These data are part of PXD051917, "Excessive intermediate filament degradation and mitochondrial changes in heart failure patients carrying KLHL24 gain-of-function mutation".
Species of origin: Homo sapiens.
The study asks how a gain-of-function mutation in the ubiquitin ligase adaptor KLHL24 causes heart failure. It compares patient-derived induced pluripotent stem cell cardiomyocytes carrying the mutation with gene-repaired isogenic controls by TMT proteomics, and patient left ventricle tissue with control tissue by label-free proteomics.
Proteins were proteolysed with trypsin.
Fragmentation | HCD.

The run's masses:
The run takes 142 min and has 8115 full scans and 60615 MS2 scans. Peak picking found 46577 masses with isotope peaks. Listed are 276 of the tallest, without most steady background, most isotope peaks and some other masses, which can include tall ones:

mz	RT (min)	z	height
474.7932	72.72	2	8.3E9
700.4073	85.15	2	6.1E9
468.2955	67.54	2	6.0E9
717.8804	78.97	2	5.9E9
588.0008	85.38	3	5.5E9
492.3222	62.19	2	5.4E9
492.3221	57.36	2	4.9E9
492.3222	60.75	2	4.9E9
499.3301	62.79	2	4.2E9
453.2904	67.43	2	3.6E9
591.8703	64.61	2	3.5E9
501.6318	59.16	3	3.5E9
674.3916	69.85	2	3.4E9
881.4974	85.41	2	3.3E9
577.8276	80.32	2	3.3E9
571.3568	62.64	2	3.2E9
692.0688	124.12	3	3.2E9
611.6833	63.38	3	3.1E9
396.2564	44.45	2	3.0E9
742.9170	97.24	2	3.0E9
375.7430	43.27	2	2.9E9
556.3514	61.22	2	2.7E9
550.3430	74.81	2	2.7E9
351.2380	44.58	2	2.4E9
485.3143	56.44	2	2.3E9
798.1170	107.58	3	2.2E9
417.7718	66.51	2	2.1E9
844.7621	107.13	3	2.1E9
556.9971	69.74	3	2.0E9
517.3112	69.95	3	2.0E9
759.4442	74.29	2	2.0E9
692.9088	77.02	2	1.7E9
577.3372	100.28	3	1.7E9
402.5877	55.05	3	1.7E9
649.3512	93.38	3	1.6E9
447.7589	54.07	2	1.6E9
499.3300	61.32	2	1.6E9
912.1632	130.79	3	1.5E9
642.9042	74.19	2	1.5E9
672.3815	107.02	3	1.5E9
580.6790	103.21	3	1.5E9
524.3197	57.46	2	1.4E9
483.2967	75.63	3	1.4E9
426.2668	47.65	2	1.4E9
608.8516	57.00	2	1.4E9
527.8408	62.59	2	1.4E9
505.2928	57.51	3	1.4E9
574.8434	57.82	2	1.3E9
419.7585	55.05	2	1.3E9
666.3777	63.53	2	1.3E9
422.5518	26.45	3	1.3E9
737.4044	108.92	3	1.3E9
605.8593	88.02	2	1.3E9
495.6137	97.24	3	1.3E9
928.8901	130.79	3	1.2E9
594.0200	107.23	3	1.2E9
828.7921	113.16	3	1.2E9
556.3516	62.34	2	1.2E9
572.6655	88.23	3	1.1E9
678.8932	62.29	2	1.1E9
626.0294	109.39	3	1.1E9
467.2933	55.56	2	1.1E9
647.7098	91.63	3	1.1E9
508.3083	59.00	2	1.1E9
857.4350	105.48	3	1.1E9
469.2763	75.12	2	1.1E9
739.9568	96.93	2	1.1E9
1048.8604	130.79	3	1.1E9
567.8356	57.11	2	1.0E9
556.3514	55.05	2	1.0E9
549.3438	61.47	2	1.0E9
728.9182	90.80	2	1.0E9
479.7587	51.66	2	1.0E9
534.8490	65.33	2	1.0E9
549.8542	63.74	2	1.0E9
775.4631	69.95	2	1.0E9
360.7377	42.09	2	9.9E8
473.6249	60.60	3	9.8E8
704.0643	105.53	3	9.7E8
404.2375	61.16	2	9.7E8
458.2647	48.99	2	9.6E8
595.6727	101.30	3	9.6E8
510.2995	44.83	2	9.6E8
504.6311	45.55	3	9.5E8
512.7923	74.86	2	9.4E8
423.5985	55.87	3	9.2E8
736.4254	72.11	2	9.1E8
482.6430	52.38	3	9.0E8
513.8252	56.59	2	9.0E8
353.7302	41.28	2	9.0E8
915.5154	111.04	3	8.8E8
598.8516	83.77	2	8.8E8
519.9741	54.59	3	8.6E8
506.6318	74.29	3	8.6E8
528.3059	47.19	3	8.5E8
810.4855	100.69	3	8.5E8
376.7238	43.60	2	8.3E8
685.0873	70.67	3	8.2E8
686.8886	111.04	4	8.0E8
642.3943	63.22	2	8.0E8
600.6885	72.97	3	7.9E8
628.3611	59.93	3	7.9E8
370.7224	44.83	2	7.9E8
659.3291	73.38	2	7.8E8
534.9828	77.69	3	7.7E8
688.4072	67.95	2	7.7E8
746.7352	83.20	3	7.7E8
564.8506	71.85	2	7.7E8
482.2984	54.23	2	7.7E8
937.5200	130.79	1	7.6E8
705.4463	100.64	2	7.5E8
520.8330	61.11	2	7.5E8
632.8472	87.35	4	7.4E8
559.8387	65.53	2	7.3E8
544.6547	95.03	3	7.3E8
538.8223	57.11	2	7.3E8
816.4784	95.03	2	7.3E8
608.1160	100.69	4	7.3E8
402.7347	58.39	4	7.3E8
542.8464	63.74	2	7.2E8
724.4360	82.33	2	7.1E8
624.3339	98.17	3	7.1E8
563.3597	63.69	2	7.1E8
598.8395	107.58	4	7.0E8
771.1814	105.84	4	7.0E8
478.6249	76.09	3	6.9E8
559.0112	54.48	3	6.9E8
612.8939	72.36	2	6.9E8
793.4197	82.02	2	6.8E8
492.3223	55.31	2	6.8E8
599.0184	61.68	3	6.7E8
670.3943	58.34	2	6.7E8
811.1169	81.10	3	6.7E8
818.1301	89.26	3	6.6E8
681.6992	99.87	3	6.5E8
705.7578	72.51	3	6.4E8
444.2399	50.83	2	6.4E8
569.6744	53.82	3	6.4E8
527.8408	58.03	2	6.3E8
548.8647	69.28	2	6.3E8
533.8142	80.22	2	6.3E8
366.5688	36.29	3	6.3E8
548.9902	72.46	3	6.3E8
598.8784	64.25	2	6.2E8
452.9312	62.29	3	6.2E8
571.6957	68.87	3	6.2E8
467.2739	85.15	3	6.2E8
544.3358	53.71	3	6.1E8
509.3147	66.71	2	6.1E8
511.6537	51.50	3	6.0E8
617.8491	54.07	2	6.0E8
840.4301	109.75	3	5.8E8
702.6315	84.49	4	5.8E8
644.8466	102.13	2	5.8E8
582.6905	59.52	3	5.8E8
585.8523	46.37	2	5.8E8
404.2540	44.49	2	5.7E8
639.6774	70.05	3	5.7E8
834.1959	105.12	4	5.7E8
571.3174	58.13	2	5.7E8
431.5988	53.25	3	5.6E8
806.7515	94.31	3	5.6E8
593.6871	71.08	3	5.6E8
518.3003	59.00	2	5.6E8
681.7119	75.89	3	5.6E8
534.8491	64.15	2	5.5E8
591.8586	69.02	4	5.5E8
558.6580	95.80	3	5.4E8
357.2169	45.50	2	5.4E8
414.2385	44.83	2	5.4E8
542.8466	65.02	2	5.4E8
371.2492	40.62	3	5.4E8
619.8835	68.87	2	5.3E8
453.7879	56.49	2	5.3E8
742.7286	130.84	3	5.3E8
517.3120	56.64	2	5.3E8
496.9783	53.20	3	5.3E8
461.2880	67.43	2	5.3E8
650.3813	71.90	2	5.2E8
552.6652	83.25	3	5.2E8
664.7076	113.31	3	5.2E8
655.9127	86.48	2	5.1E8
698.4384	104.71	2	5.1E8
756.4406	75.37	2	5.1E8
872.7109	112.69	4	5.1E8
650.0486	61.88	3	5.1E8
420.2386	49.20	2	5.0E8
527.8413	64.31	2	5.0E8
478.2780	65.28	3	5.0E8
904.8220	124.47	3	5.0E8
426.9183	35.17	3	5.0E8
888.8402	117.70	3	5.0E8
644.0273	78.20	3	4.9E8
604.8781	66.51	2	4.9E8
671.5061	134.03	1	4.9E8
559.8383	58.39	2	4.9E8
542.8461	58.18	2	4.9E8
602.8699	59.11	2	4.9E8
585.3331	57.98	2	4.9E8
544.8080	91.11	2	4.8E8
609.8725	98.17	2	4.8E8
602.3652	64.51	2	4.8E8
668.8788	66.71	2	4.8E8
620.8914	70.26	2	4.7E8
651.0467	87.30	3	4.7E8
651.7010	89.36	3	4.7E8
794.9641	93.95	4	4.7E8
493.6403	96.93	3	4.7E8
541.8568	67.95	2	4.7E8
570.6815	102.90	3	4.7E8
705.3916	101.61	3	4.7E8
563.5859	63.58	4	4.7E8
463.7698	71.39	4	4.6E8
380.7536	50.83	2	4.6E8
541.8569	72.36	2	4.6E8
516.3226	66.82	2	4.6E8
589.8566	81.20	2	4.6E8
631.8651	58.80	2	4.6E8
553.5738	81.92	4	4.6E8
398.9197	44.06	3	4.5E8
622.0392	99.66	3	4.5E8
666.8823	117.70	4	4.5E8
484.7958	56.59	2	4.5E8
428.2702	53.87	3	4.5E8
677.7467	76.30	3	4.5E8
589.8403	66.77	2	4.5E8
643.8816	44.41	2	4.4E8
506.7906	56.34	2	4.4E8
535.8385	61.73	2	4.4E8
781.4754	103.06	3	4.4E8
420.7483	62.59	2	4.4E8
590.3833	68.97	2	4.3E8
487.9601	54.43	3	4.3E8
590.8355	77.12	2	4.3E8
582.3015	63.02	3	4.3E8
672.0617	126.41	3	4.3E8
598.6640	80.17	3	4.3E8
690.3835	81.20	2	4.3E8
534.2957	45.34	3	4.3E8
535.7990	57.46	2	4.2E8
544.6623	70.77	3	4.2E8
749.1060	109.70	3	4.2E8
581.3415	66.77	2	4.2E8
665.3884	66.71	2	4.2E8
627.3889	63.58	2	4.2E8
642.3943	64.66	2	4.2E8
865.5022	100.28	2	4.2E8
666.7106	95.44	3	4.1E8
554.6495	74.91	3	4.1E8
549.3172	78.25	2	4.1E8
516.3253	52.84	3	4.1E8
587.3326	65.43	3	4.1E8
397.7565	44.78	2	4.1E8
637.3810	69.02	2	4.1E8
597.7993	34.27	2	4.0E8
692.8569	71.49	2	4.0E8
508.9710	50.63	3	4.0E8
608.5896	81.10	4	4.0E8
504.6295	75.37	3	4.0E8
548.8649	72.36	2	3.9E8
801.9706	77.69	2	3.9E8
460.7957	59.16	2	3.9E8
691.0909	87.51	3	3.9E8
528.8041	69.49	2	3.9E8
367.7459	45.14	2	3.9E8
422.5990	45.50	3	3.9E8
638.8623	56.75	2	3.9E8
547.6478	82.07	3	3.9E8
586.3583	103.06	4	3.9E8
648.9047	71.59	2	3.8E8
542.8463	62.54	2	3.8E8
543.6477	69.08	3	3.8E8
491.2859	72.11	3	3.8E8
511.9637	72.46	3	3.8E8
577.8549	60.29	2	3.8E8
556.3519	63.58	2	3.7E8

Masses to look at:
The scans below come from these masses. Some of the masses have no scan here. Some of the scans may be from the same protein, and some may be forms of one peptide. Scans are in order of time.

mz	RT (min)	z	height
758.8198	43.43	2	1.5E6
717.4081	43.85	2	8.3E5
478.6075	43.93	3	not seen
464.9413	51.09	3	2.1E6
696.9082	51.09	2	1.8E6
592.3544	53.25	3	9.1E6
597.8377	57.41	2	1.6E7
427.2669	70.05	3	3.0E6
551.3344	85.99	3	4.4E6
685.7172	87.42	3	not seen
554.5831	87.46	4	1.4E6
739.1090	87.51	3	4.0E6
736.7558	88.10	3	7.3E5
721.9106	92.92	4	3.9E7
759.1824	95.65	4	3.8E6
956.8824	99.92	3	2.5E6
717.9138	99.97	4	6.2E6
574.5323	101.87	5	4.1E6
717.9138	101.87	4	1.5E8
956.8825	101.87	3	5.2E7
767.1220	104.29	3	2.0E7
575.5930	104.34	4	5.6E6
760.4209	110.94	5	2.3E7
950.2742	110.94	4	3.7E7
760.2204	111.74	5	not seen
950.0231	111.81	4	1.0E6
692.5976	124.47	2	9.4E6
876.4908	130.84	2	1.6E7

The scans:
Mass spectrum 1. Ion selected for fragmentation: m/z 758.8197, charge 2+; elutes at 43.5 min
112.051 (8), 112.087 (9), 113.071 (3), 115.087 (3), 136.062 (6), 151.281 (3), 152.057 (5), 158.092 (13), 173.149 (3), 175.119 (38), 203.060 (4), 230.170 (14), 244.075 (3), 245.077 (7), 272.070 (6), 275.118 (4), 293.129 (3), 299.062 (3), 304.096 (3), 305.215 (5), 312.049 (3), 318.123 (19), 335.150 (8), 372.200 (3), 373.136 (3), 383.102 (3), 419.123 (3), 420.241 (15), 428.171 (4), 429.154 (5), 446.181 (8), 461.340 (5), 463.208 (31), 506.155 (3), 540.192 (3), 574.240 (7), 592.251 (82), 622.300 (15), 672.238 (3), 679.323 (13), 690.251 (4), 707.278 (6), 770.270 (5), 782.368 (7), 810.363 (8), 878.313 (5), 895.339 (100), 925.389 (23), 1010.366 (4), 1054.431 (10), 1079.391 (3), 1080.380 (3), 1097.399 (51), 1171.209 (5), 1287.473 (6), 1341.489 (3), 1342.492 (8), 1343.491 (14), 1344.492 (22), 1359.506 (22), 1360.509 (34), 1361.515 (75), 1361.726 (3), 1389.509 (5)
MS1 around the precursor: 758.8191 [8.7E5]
First choice: (+304.21)-DSDGMDEQC(+57.02)R 99%
Labelled peaks:
112.09 → R-NH3 immonium
158.09 → y1-NH3
175.12 → y1
245.08 → internal-DE
304.10 → internal-DGM
305.22 → tag ion
318.12 → y2-NH3
335.15 → y2
373.14 → internal-DEQ
419.12 → internal-DGMD
420.24 → b1
446.18 → y3-NH3
463.21 → y3
574.24 → y4-H2O
592.25 → y4
622.30 → b3
679.32 → b4
690.25 → y5-NH3
707.28 → y5
782.37 → a5
810.36 → b5
878.31 → y7-NH3
895.34 → y7
925.39 → b6
1010.37 → y8
1054.43 → b7
1079.39 → y9-H2O
1080.38 → y9-NH3
1097.40 → y9

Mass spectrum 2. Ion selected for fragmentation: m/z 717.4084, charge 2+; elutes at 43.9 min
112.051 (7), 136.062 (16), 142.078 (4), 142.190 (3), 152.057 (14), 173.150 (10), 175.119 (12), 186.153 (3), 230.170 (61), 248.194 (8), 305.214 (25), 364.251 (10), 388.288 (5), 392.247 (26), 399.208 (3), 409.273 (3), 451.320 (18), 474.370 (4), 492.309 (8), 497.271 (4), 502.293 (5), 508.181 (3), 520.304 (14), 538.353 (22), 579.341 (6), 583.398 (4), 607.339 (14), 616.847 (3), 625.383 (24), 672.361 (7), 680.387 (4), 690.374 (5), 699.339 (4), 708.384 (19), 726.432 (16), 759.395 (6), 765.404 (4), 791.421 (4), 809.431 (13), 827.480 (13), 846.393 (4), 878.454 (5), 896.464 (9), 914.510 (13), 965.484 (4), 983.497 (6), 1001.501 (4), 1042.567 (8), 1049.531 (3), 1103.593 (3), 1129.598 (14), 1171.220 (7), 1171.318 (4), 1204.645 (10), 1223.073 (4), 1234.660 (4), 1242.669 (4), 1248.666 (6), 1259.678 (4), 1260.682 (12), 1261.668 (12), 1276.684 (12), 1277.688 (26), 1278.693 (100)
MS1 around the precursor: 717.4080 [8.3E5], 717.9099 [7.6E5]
First choice: (+304.21)-SQSTTSSK(+304.21) 99%
Labelled peaks:
305.21 → tag ion
364.25 → a1
392.25 → b1
451.32 → y1
492.31 → a2
502.29 → b2-H2O
520.30 → b2
538.35 → y2
579.34 → a3
607.34 → b3
625.38 → y3
680.39 → a4
690.37 → b4-H2O
708.38 → b4
726.43 → y4
791.42 → b5-H2O
809.43 → b5
827.48 → y5
878.45 → b6-H2O
896.46 → b6
914.51 → y6
965.48 → b7-H2O
983.50 → b7
1042.57 → y7

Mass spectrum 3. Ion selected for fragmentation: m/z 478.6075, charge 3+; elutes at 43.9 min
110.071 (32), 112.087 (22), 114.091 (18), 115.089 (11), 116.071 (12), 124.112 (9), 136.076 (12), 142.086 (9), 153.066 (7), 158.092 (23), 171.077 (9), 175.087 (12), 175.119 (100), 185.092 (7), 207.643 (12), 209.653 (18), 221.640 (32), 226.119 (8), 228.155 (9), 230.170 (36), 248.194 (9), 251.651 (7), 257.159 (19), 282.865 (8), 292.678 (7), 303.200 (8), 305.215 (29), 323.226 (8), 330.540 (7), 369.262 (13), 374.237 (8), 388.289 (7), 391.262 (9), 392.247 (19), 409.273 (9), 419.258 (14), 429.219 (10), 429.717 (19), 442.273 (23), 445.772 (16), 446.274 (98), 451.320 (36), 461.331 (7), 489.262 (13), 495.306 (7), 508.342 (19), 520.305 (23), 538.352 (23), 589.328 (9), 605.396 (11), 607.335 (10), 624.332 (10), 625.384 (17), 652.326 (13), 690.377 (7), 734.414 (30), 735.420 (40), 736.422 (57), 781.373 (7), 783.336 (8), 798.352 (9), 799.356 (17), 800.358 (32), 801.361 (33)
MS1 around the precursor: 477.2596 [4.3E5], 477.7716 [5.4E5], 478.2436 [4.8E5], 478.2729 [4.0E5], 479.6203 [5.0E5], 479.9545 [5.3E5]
Same neutral mass as scan 2, at another charge and at about the same time. Recurring here: scan 2's b1, b2, b3, y1, y2 and y3.
First choice: (+304.21)-SQSTTSSK(+304.21) 90%
Labelled peaks:
305.22 → tag ion
392.25 → b1
451.32 → y1
520.31 → b2
538.35 → y2
589.33 → b3-H2O
607.34 → b3
625.38 → y3
690.38 → b4-H2O

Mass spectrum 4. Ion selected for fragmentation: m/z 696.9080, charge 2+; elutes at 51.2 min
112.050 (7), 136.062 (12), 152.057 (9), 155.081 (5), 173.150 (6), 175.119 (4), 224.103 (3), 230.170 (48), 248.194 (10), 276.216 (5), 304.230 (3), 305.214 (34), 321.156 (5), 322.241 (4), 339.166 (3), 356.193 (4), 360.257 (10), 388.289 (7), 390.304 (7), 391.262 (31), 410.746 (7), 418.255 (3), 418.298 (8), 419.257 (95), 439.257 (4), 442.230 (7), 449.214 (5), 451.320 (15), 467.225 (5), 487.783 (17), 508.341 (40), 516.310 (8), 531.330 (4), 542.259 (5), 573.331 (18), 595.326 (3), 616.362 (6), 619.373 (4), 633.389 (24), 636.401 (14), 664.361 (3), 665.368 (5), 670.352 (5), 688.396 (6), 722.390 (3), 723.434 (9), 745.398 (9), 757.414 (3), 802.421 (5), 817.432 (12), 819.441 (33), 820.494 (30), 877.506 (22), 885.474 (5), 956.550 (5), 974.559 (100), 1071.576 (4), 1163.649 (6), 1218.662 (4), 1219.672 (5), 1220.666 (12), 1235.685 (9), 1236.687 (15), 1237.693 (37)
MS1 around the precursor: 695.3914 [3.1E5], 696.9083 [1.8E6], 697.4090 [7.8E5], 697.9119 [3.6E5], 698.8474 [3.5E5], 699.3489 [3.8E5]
First choice: (+304.21)-NPGPSQGK(+304.21) 99%
Labelled peaks:
155.08 → internal-PG
305.21 → tag ion
339.17 → internal-PGPS
391.26 → a1
410.75 → y5^2
419.26 → b1
439.26 → y6^2
451.32 → y1
467.23 → internal-PGPSQ
487.78 → y7^2
508.34 → y2
516.31 → b2
573.33 → b3
619.37 → y3-NH3
636.40 → y3
688.40 → precursor-NH3^2
723.43 → y4
757.41 → b5
877.51 → y6
885.47 → b6
956.55 → y7-H2O
974.56 → y7

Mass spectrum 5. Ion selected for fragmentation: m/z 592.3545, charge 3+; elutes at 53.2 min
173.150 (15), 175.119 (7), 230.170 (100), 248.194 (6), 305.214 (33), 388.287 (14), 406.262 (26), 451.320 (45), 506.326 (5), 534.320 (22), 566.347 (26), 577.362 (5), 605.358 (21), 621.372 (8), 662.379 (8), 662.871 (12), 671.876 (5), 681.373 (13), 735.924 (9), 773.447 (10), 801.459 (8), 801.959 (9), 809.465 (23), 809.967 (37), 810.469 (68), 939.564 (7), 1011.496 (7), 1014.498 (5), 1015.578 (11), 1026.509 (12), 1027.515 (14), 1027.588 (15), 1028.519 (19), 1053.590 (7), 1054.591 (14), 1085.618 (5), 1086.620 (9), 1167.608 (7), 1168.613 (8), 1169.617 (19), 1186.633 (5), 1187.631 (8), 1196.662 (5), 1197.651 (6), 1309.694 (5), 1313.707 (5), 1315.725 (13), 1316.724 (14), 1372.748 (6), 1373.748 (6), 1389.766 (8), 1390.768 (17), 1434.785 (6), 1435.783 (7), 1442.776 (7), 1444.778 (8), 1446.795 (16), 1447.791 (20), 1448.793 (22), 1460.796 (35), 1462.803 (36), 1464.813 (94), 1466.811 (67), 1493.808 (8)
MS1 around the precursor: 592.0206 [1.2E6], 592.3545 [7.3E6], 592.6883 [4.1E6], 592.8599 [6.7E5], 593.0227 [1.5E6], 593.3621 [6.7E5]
First choice: (+304.21)-TQAGK(+304.21)DDK(+304.21) 99%
Labelled peaks:
305.21 → tag ion
406.26 → b1
451.32 → y1
506.33 → a2
534.32 → b2
566.35 → y2
577.36 → a3
605.36 → b3
621.37 → y6^2
662.38 → b4
662.87 → b7^2
681.37 → y3

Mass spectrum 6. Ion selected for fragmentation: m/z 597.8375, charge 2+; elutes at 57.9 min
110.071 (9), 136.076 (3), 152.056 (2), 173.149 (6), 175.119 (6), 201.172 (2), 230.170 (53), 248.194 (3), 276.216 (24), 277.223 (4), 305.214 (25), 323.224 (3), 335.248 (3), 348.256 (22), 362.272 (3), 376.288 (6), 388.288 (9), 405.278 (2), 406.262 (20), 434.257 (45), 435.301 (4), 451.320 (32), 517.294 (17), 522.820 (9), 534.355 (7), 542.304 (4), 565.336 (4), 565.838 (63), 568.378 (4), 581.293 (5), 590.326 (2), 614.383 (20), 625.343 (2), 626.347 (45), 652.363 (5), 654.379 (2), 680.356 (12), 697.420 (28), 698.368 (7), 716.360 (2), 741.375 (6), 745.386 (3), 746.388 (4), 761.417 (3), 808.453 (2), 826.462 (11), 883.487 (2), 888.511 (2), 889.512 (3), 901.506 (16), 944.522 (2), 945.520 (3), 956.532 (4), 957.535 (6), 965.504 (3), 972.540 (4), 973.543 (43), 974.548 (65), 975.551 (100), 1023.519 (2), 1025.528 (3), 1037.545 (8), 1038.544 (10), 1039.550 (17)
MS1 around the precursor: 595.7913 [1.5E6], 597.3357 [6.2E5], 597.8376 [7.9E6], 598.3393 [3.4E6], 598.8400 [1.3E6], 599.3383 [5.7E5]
First choice: no peptide assigned

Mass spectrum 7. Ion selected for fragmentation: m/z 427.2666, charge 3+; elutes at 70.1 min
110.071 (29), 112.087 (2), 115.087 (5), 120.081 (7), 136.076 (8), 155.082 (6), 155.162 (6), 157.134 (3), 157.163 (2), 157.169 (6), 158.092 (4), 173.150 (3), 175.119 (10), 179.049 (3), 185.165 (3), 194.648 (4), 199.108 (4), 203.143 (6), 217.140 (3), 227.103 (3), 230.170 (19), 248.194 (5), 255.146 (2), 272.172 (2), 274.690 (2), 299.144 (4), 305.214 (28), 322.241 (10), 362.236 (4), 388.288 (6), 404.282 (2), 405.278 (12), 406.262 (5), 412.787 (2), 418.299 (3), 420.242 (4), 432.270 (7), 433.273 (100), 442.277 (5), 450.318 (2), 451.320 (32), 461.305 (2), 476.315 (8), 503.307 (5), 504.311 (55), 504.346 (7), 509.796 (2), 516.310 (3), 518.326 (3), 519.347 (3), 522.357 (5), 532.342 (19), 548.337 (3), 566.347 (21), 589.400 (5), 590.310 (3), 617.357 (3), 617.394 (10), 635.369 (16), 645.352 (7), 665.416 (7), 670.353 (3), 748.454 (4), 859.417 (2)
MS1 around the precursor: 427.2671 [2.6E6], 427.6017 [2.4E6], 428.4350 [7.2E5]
First choice: (+304.21)-AGVPEAK(+304.21) 85%
Labelled peaks:
305.21 → tag ion
405.28 → a2
433.27 → b2
451.32 → y1
504.35 → a3
522.36 → y2
532.34 → b3
748.45 → y4

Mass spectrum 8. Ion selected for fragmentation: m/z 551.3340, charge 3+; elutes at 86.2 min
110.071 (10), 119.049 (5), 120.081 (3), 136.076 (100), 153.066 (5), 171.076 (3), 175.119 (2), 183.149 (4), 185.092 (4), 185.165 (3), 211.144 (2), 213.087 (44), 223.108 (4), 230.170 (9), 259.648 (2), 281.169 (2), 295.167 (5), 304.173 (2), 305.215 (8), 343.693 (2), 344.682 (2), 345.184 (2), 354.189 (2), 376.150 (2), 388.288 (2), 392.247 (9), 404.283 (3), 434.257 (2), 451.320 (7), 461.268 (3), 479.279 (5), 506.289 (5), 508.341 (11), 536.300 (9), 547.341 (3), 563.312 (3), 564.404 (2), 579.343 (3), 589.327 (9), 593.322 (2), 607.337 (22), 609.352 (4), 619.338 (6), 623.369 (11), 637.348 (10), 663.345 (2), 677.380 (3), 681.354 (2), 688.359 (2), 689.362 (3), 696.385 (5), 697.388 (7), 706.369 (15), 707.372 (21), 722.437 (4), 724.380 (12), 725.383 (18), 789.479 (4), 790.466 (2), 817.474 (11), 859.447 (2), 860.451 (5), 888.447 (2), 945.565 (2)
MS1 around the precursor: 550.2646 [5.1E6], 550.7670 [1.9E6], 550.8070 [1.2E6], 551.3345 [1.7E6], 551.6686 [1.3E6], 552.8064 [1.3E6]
First choice: (+304.21)-SNTPILVDGK(+304.21) 99%
Labelled peaks:
305.22 → tag ion
392.25 → b1
451.32 → y1
506.29 → b2
508.34 → y2
579.34 → a3
589.33 → b3-H2O
607.34 → b3
623.37 → y3
722.44 → y4
789.48 → a5
817.47 → b5

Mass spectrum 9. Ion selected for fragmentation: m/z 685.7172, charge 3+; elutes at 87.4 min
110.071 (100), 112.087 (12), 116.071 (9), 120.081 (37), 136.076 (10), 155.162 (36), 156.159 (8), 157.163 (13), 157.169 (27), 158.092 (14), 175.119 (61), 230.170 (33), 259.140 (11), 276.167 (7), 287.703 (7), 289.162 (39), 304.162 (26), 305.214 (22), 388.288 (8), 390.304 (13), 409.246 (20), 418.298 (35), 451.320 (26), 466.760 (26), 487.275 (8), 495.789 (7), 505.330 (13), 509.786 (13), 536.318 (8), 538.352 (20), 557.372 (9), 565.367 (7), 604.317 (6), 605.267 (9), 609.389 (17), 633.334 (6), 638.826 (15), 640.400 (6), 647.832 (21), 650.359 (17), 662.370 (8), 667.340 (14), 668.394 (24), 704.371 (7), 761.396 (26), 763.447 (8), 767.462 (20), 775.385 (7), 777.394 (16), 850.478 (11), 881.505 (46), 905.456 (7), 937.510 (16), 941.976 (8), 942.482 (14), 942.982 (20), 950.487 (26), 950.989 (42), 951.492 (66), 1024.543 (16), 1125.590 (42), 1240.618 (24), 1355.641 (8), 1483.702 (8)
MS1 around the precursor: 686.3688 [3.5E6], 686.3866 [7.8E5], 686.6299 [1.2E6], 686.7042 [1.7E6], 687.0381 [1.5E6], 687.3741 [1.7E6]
First choice: (+304.21)-LSYVNHAEDLASK(+304.21) 99%
Labelled peaks:
110.07 → H immonium
136.08 → Y immonium
305.21 → tag ion
390.30 → a1
418.30 → b1
451.32 → y1
505.33 → b2
509.79 → b6^2
538.35 → y2
609.39 → y3
640.40 → a3
667.34 → b9^2
668.39 → b3
767.46 → b4
881.51 → b5
Another precursor seems to contribute: (+304.21)-IRQDDTSSSINFLTR, charge 3, m/z 686.37; its peaks: y1 175.12, y2 276.17, y4 536.32, y5 650.36, y6 763.45, y7 850.48, y8 937.51, y9 1024.54, y10 1125.59, y11 1240.62, y12 1355.64, y13 1483.70

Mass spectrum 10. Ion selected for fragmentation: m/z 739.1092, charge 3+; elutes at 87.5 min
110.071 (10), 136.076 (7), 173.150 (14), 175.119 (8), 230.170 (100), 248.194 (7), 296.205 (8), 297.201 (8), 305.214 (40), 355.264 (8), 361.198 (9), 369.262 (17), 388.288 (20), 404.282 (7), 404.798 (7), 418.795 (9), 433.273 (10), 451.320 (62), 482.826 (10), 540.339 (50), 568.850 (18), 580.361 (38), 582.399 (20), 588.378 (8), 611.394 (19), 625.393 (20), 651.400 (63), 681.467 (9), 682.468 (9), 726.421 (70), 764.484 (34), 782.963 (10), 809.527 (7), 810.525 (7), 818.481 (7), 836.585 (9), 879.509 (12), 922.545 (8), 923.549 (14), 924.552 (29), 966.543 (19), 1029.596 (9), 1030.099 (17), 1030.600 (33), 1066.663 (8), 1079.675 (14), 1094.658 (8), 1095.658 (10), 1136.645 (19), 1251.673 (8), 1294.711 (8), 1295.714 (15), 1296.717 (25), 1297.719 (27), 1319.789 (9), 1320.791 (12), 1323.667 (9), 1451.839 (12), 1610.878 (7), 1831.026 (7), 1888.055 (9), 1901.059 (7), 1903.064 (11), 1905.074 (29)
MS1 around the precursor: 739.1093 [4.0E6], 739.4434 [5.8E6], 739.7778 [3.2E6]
First choice: (+304.21)-K(+304.21)VQDGLSDIAEK(+304.21) 99%
Labelled peaks:
305.21 → tag ion
369.26 → b1^2
418.80 → b2^2
451.32 → y1
482.83 → b3^2
540.34 → b4^2
568.85 → b5^2
580.36 → y2
625.39 → b6^2
651.40 → y3
726.42 → b8^2
764.48 → y4
782.96 → b9^2
818.48 → b10^2
836.59 → b2
879.51 → y5
966.54 → y6
1079.68 → b4
1136.65 → y8
1251.67 → y9
1319.79 → b7-NH3
1320.79 → b7-NH3 13C
1451.84 → b8

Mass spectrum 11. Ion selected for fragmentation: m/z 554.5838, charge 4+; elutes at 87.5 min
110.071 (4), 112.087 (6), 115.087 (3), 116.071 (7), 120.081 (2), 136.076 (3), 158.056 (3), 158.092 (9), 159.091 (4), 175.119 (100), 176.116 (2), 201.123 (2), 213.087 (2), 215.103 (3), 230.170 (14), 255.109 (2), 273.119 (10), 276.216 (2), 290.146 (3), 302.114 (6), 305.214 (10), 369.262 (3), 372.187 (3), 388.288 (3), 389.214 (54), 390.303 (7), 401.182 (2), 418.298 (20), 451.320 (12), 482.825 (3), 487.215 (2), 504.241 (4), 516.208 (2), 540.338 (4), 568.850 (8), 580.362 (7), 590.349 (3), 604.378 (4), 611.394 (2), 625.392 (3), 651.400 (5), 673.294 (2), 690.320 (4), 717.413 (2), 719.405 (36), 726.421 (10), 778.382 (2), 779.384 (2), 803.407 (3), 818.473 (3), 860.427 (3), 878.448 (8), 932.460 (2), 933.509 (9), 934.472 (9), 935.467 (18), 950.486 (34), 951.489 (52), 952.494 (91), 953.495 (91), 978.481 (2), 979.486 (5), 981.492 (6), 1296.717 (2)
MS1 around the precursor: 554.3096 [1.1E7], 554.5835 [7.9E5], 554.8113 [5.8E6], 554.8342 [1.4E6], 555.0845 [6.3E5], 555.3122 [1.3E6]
The same neutral mass as scan 10, at another charge and at about the same time. Recurring here: that scan's b3^2, b4^2, b5^2, b6^2, b8^2, y1, y2 and y3.
First choice: (+304.21)-K(+304.21)VQDGLSDIAEK(+304.21) 90%
Labelled peaks:
305.21 → tag ion
369.26 → b1^2
451.32 → y1
482.83 → b3^2
540.34 → b4^2
568.85 → b5^2
580.36 → y2
625.39 → b6^2
651.40 → y3
717.41 → b8-H2O^2
726.42 → b8^2

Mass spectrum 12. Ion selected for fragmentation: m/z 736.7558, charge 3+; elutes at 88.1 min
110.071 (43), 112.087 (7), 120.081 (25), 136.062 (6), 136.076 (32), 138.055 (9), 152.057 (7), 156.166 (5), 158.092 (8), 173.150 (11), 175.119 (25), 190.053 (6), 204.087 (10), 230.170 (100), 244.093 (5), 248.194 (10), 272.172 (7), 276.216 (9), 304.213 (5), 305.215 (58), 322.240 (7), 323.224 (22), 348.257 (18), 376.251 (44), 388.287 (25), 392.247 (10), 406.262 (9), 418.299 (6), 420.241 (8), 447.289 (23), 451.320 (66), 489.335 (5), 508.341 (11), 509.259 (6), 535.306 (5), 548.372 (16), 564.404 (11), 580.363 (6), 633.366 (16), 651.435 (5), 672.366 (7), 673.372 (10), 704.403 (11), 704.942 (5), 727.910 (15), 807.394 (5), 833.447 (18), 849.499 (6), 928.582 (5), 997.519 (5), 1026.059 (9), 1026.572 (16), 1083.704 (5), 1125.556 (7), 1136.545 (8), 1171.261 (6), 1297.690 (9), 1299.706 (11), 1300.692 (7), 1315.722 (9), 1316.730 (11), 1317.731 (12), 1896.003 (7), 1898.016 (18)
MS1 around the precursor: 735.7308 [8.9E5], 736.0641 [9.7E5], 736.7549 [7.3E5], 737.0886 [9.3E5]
First choice: (+304.21)-AAWAEYEAEK(+304.21)K(+304.21) 98%
Labelled peaks:
136.08 → Y immonium
305.22 → tag ion
348.26 → a1
376.25 → b1
447.29 → b2
451.32 → y1
633.37 → b3
704.40 → b4
833.45 → b5
1083.70 → y4
1125.56 → b7

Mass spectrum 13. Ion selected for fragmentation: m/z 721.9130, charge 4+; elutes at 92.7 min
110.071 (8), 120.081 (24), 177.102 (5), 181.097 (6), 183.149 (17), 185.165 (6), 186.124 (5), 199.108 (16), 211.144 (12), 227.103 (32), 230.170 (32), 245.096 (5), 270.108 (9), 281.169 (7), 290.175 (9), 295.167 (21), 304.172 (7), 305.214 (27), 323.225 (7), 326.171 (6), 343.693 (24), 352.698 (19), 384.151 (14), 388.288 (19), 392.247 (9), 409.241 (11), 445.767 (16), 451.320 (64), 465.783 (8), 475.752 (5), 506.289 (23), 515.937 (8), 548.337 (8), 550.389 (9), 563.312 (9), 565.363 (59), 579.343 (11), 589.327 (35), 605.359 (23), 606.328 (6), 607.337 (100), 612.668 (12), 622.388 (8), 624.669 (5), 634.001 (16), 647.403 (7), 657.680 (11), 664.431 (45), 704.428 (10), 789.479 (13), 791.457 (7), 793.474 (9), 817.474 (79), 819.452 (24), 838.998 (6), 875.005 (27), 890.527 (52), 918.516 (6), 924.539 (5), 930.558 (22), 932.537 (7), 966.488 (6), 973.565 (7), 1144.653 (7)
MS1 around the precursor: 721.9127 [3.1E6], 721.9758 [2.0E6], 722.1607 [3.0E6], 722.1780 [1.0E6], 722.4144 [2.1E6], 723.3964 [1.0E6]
Relative to scan 8, the neutral mass is about 1232.64 Da heavier. The peaks in common include that scan's b1, b2, b3, b5 and y1.
First choice: (+304.21)-SNTPILVDGK(+304.21)DVM(+15.99)PEVNK(+304.21) 99%
Labelled peaks:
181.10 → internal-TP-H2O
183.15 → internal-PI-CO
199.11 → internal-TP
211.14 → internal-PI
227.10 → internal-PE
245.10 → internal-M(+15.99)P
305.21 → tag ion
326.17 → internal-PEV
392.25 → b1
445.77 → y5^2
451.32 → y1
506.29 → b2
548.34 → y2-NH3
565.36 → y2
579.34 → a3
589.33 → b3-H2O
605.36 → internal-DGK(+304.21)
607.34 → b3
647.40 → y3-NH3
664.43 → y3
704.43 → internal-VDGK(+304.21)
789.48 → a5
793.47 → y4
817.47 → b5
875.01 → b11^2
890.53 → y5
924.54 → b12^2
930.56 → b6
973.57 → y6-CH4SO
1144.65 → b8

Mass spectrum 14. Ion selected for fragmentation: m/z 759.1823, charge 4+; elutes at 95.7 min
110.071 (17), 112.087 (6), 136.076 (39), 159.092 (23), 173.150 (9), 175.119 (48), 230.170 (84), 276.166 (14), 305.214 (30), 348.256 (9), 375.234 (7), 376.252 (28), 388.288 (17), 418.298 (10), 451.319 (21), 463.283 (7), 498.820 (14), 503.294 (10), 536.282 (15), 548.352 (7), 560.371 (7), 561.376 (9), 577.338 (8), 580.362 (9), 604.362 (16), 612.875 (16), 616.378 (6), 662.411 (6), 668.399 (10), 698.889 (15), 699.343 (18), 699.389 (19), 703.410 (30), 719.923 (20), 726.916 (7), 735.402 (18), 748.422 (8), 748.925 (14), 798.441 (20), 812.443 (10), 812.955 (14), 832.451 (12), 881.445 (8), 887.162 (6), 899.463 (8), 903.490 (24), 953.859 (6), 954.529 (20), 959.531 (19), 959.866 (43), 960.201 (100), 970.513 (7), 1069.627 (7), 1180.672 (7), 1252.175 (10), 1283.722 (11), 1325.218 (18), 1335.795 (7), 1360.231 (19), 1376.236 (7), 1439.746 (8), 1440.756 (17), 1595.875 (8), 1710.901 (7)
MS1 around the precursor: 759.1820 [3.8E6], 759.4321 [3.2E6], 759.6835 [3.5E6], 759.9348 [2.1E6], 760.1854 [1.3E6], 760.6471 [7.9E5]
First choice: (+304.21)-ASTK(+304.21)VEVDMEK(+304.21)AESLQVTR 99%
Labelled peaks:
112.09 → R-NH3 immonium
175.12 → y1
276.17 → y2
305.21 → tag ion
348.26 → a1
375.23 → y3
376.25 → b1
463.28 → b2
498.82 → b4^2
503.29 → y4
548.35 → b5^2
604.36 → b6-NH3^2
612.88 → b6^2
616.38 → y5
662.41 → b7^2
668.40 → y9^2
703.41 → y6
719.92 → b8^2
798.44 → y11^2
832.45 → y7
887.16 → b16^3
903.49 → y8
1335.80 → y9
1595.88 → y11
1710.90 → y12

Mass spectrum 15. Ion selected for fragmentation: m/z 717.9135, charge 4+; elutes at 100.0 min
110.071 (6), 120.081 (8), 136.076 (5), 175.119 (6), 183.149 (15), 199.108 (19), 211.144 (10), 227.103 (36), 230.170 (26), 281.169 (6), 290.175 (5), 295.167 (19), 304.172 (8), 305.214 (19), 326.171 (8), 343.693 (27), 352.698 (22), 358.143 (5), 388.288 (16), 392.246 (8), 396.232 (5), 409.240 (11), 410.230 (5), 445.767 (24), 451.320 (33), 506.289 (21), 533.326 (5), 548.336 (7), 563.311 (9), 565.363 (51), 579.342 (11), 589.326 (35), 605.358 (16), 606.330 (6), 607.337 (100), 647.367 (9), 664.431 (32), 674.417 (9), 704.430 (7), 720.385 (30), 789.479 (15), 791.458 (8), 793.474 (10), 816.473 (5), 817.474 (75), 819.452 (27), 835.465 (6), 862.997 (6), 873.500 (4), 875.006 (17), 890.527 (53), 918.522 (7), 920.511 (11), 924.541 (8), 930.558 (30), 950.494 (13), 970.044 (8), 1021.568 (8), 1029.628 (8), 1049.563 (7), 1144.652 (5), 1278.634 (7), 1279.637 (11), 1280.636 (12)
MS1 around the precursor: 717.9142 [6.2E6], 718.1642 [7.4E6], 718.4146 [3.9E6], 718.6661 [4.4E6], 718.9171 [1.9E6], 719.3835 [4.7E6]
Compared with scan 13, this peptide measures about 16.00 Da lighter. Shared peaks include that scan's b11^2, b12^2, y1, y2, y3, y4, y5 and y5^2.
First choice: (+304.21)-SNTPILVDGK(+304.21)DVMPEVNK(+304.21) 99%
Labelled peaks:
183.15 → internal-PI-CO
199.11 → internal-TP
211.14 → internal-PI
227.10 → internal-PE
305.21 → tag ion
326.17 → internal-PEV
358.14 → internal-MPE
392.25 → b1
445.77 → y5^2
451.32 → y1
506.29 → b2
548.34 → y2-NH3
565.36 → y2
579.34 → a3
589.33 → b3-H2O
605.36 → internal-DGK(+304.21)
607.34 → b3
664.43 → y3
704.43 → internal-VDGK(+304.21)
720.39 → internal-DGK(+304.21)D
789.48 → a5
793.47 → y4
817.47 → b5
863.00 → y10^2
873.50 → y5-NH3
875.01 → b11^2
890.53 → y5
920.51 → y11^2
924.54 → b12^2
930.56 → b6
970.04 → y12^2
1021.57 → y6
1029.63 → b7
1144.65 → b8

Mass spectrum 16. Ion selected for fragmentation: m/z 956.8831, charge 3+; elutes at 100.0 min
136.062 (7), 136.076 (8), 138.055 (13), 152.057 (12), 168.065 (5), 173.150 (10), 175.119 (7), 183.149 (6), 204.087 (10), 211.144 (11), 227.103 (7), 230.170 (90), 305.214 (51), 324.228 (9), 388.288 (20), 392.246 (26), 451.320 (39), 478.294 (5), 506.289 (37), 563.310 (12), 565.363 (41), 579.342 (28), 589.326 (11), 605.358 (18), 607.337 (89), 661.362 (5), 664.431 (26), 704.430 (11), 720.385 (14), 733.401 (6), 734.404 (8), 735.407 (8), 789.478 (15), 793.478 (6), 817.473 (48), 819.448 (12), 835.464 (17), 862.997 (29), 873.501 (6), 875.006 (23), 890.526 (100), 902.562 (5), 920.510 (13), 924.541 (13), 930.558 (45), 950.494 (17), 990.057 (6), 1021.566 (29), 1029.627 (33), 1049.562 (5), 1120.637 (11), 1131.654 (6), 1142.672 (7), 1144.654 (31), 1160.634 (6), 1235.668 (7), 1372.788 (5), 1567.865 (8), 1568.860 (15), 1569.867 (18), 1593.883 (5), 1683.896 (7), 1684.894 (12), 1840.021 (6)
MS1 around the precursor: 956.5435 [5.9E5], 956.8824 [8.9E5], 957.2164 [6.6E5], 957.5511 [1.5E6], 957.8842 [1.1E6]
Same neutral mass as scan 15, at another charge and at about the same time. Shared peaks include scan 15's y1, y2, y3, y4, y5, y6, y10^2 and y11^2.
First choice: (+304.21)-SNTPILVDGK(+304.21)DVMPEVNK(+304.21) 99%
Labelled peaks:
183.15 → internal-PI-CO
211.14 → internal-PI
227.10 → internal-PE
305.21 → tag ion
324.23 → internal-PIL
392.25 → b1
451.32 → y1
478.29 → a2
506.29 → b2
565.36 → y2
579.34 → a3
589.33 → b3-H2O
605.36 → internal-DGK(+304.21)
607.34 → b3
664.43 → y3
704.43 → internal-VDGK(+304.21)
720.39 → internal-DGK(+304.21)D
789.48 → a5
793.48 → y4
817.47 → b5
863.00 → y10^2
873.50 → y5-NH3
875.01 → b11^2
890.53 → y5
902.56 → a6
920.51 → y11^2
924.54 → b12^2
930.56 → b6
990.06 → b13^2
1021.57 → y6
1029.63 → b7
1120.64 → y7
1131.65 → y15^2
1144.65 → b8
1235.67 → y8
1840.02 → y11

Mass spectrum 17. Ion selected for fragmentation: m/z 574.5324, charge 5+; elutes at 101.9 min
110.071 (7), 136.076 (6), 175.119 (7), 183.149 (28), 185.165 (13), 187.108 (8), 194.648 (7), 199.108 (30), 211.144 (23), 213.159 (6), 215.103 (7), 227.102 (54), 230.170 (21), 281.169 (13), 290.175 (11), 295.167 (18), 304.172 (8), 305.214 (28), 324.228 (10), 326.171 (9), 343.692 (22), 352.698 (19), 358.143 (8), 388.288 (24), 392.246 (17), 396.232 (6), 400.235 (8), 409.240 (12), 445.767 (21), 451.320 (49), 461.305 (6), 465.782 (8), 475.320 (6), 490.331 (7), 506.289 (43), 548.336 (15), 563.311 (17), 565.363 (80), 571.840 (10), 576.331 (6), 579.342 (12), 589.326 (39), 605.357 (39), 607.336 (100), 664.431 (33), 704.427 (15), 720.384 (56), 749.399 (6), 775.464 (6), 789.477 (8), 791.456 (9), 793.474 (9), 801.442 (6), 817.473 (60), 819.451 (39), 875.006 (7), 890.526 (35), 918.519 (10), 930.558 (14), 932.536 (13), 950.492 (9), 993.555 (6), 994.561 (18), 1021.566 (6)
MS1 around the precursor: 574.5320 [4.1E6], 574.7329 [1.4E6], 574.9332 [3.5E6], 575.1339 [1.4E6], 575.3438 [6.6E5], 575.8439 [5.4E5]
The same neutral mass as scan 15, in a different charge state, but 2 min later. The peaks in common include that scan's b11^2, y1, y2, y3, y4, y5, y5^2 and y6.
First choice: (+304.21)-SNTPILVDGK(+304.21)DVMPEVNK(+304.21) 99%
Labelled peaks:
183.15 → internal-PI-CO
185.17 → internal-LV-CO
187.11 → internal-VD-CO
199.11 → internal-TP
211.14 → internal-PI
213.16 → internal-LV
215.10 → internal-VD
227.10 → internal-PE
305.21 → tag ion
324.23 → internal-PIL
326.17 → internal-PEV
358.14 → internal-MPE
392.25 → b1
445.77 → y5^2
451.32 → y1
490.33 → internal-GK(+304.21)
506.29 → b2
548.34 → y2-NH3
565.36 → y2
579.34 → a3
589.33 → b3-H2O
605.36 → internal-DGK(+304.21)
607.34 → b3
664.43 → y3
704.43 → internal-VDGK(+304.21)
720.38 → internal-DGK(+304.21)D
775.46 → y4-H2O
789.48 → a5
793.47 → y4
817.47 → b5
875.01 → b11^2
890.53 → y5
930.56 → b6
1021.57 → y6

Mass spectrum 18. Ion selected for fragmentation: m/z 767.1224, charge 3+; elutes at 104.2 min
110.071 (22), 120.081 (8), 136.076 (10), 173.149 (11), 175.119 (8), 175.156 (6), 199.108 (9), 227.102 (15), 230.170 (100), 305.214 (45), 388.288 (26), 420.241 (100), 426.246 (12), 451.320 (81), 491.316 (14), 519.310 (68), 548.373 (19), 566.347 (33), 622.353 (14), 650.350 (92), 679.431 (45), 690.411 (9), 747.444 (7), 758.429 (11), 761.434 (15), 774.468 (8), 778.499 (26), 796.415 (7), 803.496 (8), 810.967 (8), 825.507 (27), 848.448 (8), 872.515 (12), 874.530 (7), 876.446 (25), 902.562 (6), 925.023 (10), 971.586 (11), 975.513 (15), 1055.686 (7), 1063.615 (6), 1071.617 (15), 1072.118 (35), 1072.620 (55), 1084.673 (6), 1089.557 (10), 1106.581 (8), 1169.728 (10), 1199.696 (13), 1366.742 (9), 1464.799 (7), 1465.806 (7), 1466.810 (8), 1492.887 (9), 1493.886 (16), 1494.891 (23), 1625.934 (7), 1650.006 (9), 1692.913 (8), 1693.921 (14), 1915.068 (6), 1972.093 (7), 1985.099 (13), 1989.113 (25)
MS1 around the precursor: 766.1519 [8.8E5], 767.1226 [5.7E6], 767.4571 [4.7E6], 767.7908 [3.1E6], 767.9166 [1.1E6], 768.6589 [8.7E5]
First choice: (+304.21)-DVMPEVNK(+304.21)VLDK(+304.21) 99%
Labelled peaks:
199.11 → internal-PE-CO
227.10 → internal-PE
305.21 → tag ion
420.24 → b1
451.32 → y1
491.32 → a2
519.31 → b2
566.35 → y2
622.35 → a3
650.35 → b3
679.43 → y3
761.43 → b8^2
778.50 → y4
810.97 → b9^2
825.51 → y9^2
848.45 → a5
872.52 → internal-PEVNK(+304.21)
876.45 → b5
925.02 → b11^2
971.59 → internal-PEVNK(+304.21)V
975.51 → b6
1089.56 → b7
1650.01 → y9
Another precursor seems to contribute: (+304.21)-GINTLVTYDM(+15.99)VPEPK(+304.21), charge 3, m/z 767.76; its peaks: y2 548.37, b4 690.41, y4 774.47, b5 803.50, b6 902.56

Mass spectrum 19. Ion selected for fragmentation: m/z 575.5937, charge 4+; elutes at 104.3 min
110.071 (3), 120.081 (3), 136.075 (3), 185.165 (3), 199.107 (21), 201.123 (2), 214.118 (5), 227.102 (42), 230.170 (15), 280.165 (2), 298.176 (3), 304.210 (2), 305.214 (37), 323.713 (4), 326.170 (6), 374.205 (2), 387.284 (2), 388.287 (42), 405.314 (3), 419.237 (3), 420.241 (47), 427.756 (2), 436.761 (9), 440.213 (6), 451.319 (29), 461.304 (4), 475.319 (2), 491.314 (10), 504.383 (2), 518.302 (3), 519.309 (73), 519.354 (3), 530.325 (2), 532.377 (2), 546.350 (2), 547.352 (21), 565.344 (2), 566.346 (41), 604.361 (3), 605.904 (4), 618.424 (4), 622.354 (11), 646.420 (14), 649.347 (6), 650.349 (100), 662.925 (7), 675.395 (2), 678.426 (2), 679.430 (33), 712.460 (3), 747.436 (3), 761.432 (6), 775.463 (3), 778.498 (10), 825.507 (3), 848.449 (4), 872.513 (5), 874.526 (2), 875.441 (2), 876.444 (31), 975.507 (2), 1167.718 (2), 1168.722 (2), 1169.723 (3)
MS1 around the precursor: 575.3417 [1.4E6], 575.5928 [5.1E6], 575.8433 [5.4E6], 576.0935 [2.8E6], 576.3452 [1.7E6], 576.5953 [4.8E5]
Same neutral mass as scan 18, in a different charge state and at about the same time. Shared peaks include scan 18's b5, b6, b8^2, y1, y2, y3, y4 and y9^2.
First choice: (+304.21)-DVMPEVNK(+304.21)VLDK(+304.21) 99%
Labelled peaks:
199.11 → internal-PE-CO
214.12 → internal-VN
227.10 → internal-PE
305.21 → tag ion
326.17 → internal-PEV
420.24 → b1
440.21 → internal-PEVN
451.32 → y1
491.31 → a2
504.38 → internal-K(+304.21)V-CO
519.31 → b2
519.35 → internal-NK(+304.21)-CO
532.38 → internal-K(+304.21)V
547.35 → internal-NK(+304.21)
566.35 → y2
605.90 → y5^2
622.35 → a3
646.42 → internal-VNK(+304.21)
650.35 → b3
662.93 → y6^2
679.43 → y3
712.46 → y7^2
761.43 → b8^2
775.46 → internal-EVNK(+304.21)
778.50 → y4
825.51 → y9^2
848.45 → a5
872.51 → internal-PEVNK(+304.21)
876.44 → b5
975.51 → b6

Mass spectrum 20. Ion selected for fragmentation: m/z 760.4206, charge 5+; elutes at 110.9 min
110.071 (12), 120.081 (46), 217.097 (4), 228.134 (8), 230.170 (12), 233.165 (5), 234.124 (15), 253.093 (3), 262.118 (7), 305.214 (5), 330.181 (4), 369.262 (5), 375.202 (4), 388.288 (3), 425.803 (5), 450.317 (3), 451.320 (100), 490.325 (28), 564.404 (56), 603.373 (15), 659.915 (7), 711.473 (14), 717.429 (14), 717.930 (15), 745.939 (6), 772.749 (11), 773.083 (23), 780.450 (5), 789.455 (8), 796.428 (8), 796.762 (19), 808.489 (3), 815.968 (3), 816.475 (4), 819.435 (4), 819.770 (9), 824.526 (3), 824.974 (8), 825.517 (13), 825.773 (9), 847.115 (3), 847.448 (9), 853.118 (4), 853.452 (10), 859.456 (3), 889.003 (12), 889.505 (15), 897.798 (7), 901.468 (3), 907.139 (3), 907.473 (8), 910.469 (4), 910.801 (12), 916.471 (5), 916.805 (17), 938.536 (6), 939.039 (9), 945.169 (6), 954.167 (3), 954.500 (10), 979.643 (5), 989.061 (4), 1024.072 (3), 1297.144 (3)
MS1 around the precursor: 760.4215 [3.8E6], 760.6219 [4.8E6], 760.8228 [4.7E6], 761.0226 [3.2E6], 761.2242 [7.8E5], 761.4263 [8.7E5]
First choice: (+304.21)-K(+304.21)IEPELDGSAQVTSHDASTN(+0.98)GLINFIK(+304.21) 98%
Labelled peaks:
110.07 → H immonium
120.08 → F immonium
228.13 → internal-QV
234.12 → internal-NF-CO
253.09 → internal-HD
262.12 → internal-NF
305.21 → tag ion
369.26 → b1^2
375.20 → internal-INF
425.80 → b2^2
451.32 → y1
490.33 → b3^2
564.40 → y2
603.37 → b5^2
659.92 → b6^2
711.47 → y3
717.43 → b7^2
717.93 → b7^2 13C
745.94 → b8^2
772.75 → b16^3
773.08 → b16^3 13C
780.45 → b9-H2O^2
789.46 → b9^2
796.43 → b17^3
796.76 → b17^3 13C
808.49 → y4-NH3
815.97 → b10-H2O^2
816.48 → b10-H2O^2 13C
824.97 → b10^2
825.52 → y4
859.46 → y13-NH3^2
889.00 → b11^2
889.51 → b11^2 13C
916.47 → b21^3
938.54 → b12^2
939.04 → b12^2 13C
954.17 → b22^3
979.64 → b3
989.06 → b13^2
1024.07 → b14-NH3^2

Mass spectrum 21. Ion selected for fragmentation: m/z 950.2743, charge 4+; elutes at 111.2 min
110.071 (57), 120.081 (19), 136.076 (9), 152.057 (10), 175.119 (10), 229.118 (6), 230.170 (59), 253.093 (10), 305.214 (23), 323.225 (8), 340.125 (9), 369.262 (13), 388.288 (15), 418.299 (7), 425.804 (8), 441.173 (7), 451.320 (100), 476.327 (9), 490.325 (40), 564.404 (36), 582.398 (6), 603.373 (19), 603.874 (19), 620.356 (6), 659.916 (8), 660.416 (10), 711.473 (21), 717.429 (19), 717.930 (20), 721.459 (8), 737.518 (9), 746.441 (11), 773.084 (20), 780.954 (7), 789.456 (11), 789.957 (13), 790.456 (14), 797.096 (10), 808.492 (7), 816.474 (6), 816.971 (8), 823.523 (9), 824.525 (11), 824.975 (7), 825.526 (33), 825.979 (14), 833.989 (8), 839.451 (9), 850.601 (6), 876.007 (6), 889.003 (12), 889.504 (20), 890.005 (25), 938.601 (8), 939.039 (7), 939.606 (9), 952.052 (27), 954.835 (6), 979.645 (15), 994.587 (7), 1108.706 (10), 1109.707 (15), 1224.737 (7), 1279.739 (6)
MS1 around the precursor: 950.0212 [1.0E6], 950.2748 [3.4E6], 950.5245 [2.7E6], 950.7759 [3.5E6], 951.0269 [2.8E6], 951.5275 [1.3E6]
Same neutral mass as scan 20, at another charge and at about the same time. Recurring here: that scan's b6^2, b7^2, b9^2, b10^2, b11^2, y1, y2 and y3.
First choice: (+304.21)-K(+304.21)IEPELDGSAQVTSHDASTN(+0.98)GLINFIK(+304.21) 98%
Labelled peaks:
110.07 → H immonium
120.08 → F immonium
229.12 → internal-LD
253.09 → internal-HD
305.21 → tag ion
340.13 → internal-SHD
369.26 → b1^2
425.80 → b2^2
441.17 → internal-TSHD
451.32 → y1
490.33 → b3^2
564.40 → y2
603.37 → b5^2
603.87 → b5^2 13C
659.92 → b6^2
660.42 → b6^2 13C
711.47 → y3
717.43 → b7^2
717.93 → b7^2 13C
737.52 → b1
789.46 → b9^2
789.96 → b9^2 13C
790.46 → b9^2 13C2
808.49 → y4-NH3
824.98 → b10^2
850.60 → b2
889.00 → b11^2
889.50 → b11^2 13C
890.01 → b11^2 13C2
938.60 → y5
939.61 → y5 13C
979.65 → b3
1108.71 → y7

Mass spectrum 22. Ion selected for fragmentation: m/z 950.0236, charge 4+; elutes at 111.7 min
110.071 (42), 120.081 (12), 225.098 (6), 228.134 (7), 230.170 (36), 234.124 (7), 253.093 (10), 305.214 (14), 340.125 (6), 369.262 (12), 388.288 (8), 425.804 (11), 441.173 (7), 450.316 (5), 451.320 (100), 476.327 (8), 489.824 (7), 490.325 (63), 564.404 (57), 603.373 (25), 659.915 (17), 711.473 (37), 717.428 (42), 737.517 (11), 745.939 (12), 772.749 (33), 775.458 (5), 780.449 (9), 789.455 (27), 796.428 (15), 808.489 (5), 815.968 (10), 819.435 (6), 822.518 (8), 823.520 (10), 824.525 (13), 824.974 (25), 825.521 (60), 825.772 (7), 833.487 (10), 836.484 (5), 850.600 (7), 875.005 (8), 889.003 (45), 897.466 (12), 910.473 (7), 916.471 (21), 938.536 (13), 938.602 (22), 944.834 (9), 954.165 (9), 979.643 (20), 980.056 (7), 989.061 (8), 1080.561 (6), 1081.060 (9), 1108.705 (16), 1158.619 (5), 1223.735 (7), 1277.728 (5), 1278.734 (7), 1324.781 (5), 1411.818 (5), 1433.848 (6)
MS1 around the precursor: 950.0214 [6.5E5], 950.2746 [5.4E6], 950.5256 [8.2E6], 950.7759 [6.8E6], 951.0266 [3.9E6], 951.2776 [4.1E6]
Compared with scan 20, the neutral mass is about 1.00 Da lighter. Recurring here: scan 20's b12^2, b13^2, b16^3, b17^3, y1, y2, y3 and y4.
First choice: (+304.21)-K(+304.21)IEPELDGSAQVTSHDASTNGLINFIK(+304.21) 99%
Labelled peaks:
110.07 → H immonium
120.08 → F immonium
225.10 → internal-SH
228.13 → internal-QV
253.09 → internal-HD
305.21 → tag ion
340.13 → internal-SHD
369.26 → b1^2
425.80 → b2^2
441.17 → internal-TSHD
451.32 → y1
490.33 → b3^2
564.40 → y2
603.37 → b5^2
659.92 → b6^2
711.47 → y3
717.43 → b7^2
737.52 → b1
745.94 → b8^2
772.75 → b16^3
780.45 → b9-H2O^2
789.46 → b9^2
796.43 → b17^3
808.49 → y4-NH3
815.97 → b10-H2O^2
824.97 → b10^2
825.52 → y4
850.60 → b2
889.00 → b11^2
938.54 → b12^2
938.60 → y5
979.64 → b3
980.06 → b13-H2O^2
989.06 → b13^2
1108.71 → y7
1158.62 → b16^2
1433.85 → b7

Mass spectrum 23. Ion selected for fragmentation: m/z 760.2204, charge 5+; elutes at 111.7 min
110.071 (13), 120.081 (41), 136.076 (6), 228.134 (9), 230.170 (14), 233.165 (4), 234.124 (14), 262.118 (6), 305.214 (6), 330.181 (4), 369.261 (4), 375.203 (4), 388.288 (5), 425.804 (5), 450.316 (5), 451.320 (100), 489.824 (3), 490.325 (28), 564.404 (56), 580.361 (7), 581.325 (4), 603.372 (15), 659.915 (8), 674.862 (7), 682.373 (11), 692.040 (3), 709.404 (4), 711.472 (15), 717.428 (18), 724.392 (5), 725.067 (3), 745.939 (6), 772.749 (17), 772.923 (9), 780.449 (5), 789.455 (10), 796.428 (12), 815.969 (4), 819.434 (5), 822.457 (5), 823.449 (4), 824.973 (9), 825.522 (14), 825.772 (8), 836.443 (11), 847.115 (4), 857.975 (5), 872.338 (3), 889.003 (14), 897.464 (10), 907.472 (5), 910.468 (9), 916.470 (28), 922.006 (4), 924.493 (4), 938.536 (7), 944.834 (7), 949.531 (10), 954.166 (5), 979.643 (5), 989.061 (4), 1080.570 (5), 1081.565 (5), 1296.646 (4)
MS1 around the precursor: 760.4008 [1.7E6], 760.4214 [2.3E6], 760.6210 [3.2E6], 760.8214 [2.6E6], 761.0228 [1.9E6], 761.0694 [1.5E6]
The same neutral mass as scan 22, in a different charge state and at about the same time. Shared peaks include scan 22's b12^2, b13^2, b16^3, b17^3, y1, y2, y3 and y4.
First choice: (+304.21)-K(+304.21)IEPELDGSAQVTSHDASTNGLINFIK(+304.21) 99%
Labelled peaks:
110.07 → H immonium
120.08 → F immonium
228.13 → internal-QV
234.12 → internal-NF-CO
262.12 → internal-NF
305.21 → tag ion
369.26 → b1^2
375.20 → internal-INF
425.80 → b2^2
451.32 → y1
490.33 → b3^2
564.40 → y2
603.37 → b5^2
659.92 → b6^2
711.47 → y3
717.43 → b7^2
745.94 → b8^2
772.75 → b16^3
780.45 → b9-H2O^2
789.46 → b9^2
796.43 → b17^3
815.97 → b10-H2O^2
824.97 → b10^2
825.52 → y4
889.00 → b11^2
938.54 → b12^2
979.64 → b3
989.06 → b13^2
Another precursor seems to contribute: (+304.21)-FETPGIMQFTNEEK(+304.21), charge 3, m/z 760.40; its peaks: y2 580.36, b2 581.33, b3 682.37, y3 709.40, y4 823.45, b5 836.44, y5 924.49, b6 949.53, b7 1080.57

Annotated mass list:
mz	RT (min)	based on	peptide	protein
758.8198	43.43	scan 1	(+304.21)-DSDGMDEQC(+57.02)R	ATRX
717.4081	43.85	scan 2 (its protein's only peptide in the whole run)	(+304.21)-SQSTTSSK(+304.21)	HERC1 (rests on one peptide)
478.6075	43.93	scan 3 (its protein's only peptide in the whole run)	(+304.21)-SQSTTSSK(+304.21)	HERC1 (rests on one peptide)
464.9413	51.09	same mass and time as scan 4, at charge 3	(+304.21)-NPGPSQGK(+304.21)	ATRX
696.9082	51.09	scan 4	(+304.21)-NPGPSQGK(+304.21)	ATRX
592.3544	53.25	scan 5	(+304.21)-TQAGK(+304.21)DDK(+304.21)	ATRX
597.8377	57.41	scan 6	unknown	-
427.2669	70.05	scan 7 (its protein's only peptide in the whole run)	(+304.21)-AGVPEAK(+304.21)	SLC2A11 (rests on one peptide)
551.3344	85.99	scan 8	(+304.21)-SNTPILVDGK(+304.21)	GPI
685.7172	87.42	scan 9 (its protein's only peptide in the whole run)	(+304.21)-LSYVNHAEDLASK(+304.21)	CDK14 (rests on one peptide)
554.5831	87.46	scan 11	(+304.21)-K(+304.21)VQDGLSDIAEK(+304.21)	ATRX
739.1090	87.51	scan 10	(+304.21)-K(+304.21)VQDGLSDIAEK(+304.21)	ATRX
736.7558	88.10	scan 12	(+304.21)-AAWAEYEAEK(+304.21)K(+304.21)	ATRX
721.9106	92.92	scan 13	(+304.21)-SNTPILVDGK(+304.21)DVM(+15.99)PEVNK(+304.21)	GPI
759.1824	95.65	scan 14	(+304.21)-ASTK(+304.21)VEVDMEK(+304.21)AESLQVTR	NSF
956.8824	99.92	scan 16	(+304.21)-SNTPILVDGK(+304.21)DVMPEVNK(+304.21)	GPI
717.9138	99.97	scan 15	(+304.21)-SNTPILVDGK(+304.21)DVMPEVNK(+304.21)	GPI
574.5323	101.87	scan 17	(+304.21)-SNTPILVDGK(+304.21)DVMPEVNK(+304.21)	GPI
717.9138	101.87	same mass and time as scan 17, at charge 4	(+304.21)-SNTPILVDGK(+304.21)DVMPEVNK(+304.21)	GPI
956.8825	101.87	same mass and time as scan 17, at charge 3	(+304.21)-SNTPILVDGK(+304.21)DVMPEVNK(+304.21)	GPI
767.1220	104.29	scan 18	(+304.21)-DVMPEVNK(+304.21)VLDK(+304.21)	GPI
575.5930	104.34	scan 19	(+304.21)-DVMPEVNK(+304.21)VLDK(+304.21)	GPI
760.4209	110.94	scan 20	(+304.21)-K(+304.21)IEPELDGSAQVTSHDASTN(+0.98)GLINFIK(+304.21)	GPI
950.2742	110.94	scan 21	(+304.21)-K(+304.21)IEPELDGSAQVTSHDASTN(+0.98)GLINFIK(+304.21)	GPI
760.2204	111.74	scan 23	(+304.21)-K(+304.21)IEPELDGSAQVTSHDASTNGLINFIK(+304.21)	GPI
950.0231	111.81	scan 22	(+304.21)-K(+304.21)IEPELDGSAQVTSHDASTNGLINFIK(+304.21)	GPI
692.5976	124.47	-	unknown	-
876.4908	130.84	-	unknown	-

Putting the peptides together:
- Scans 1, 4, 5, 10, 11 and 12: 5 peptides of Transcriptional regulator ATRX (ATRX, P46100). These scans cover residues 212-221, 769-776, 956-967, 2273-2283 and 2483-2490 of its 2492 residues.
- Scans 8, 13, 15, 16, 17, 18, 19, 20, 21, 22 and 23: 4 peptides of Glucose-6-phosphate isomerase (GPI, P06744). These scans cover residues 107-128 and 524-550 of its 558 residues.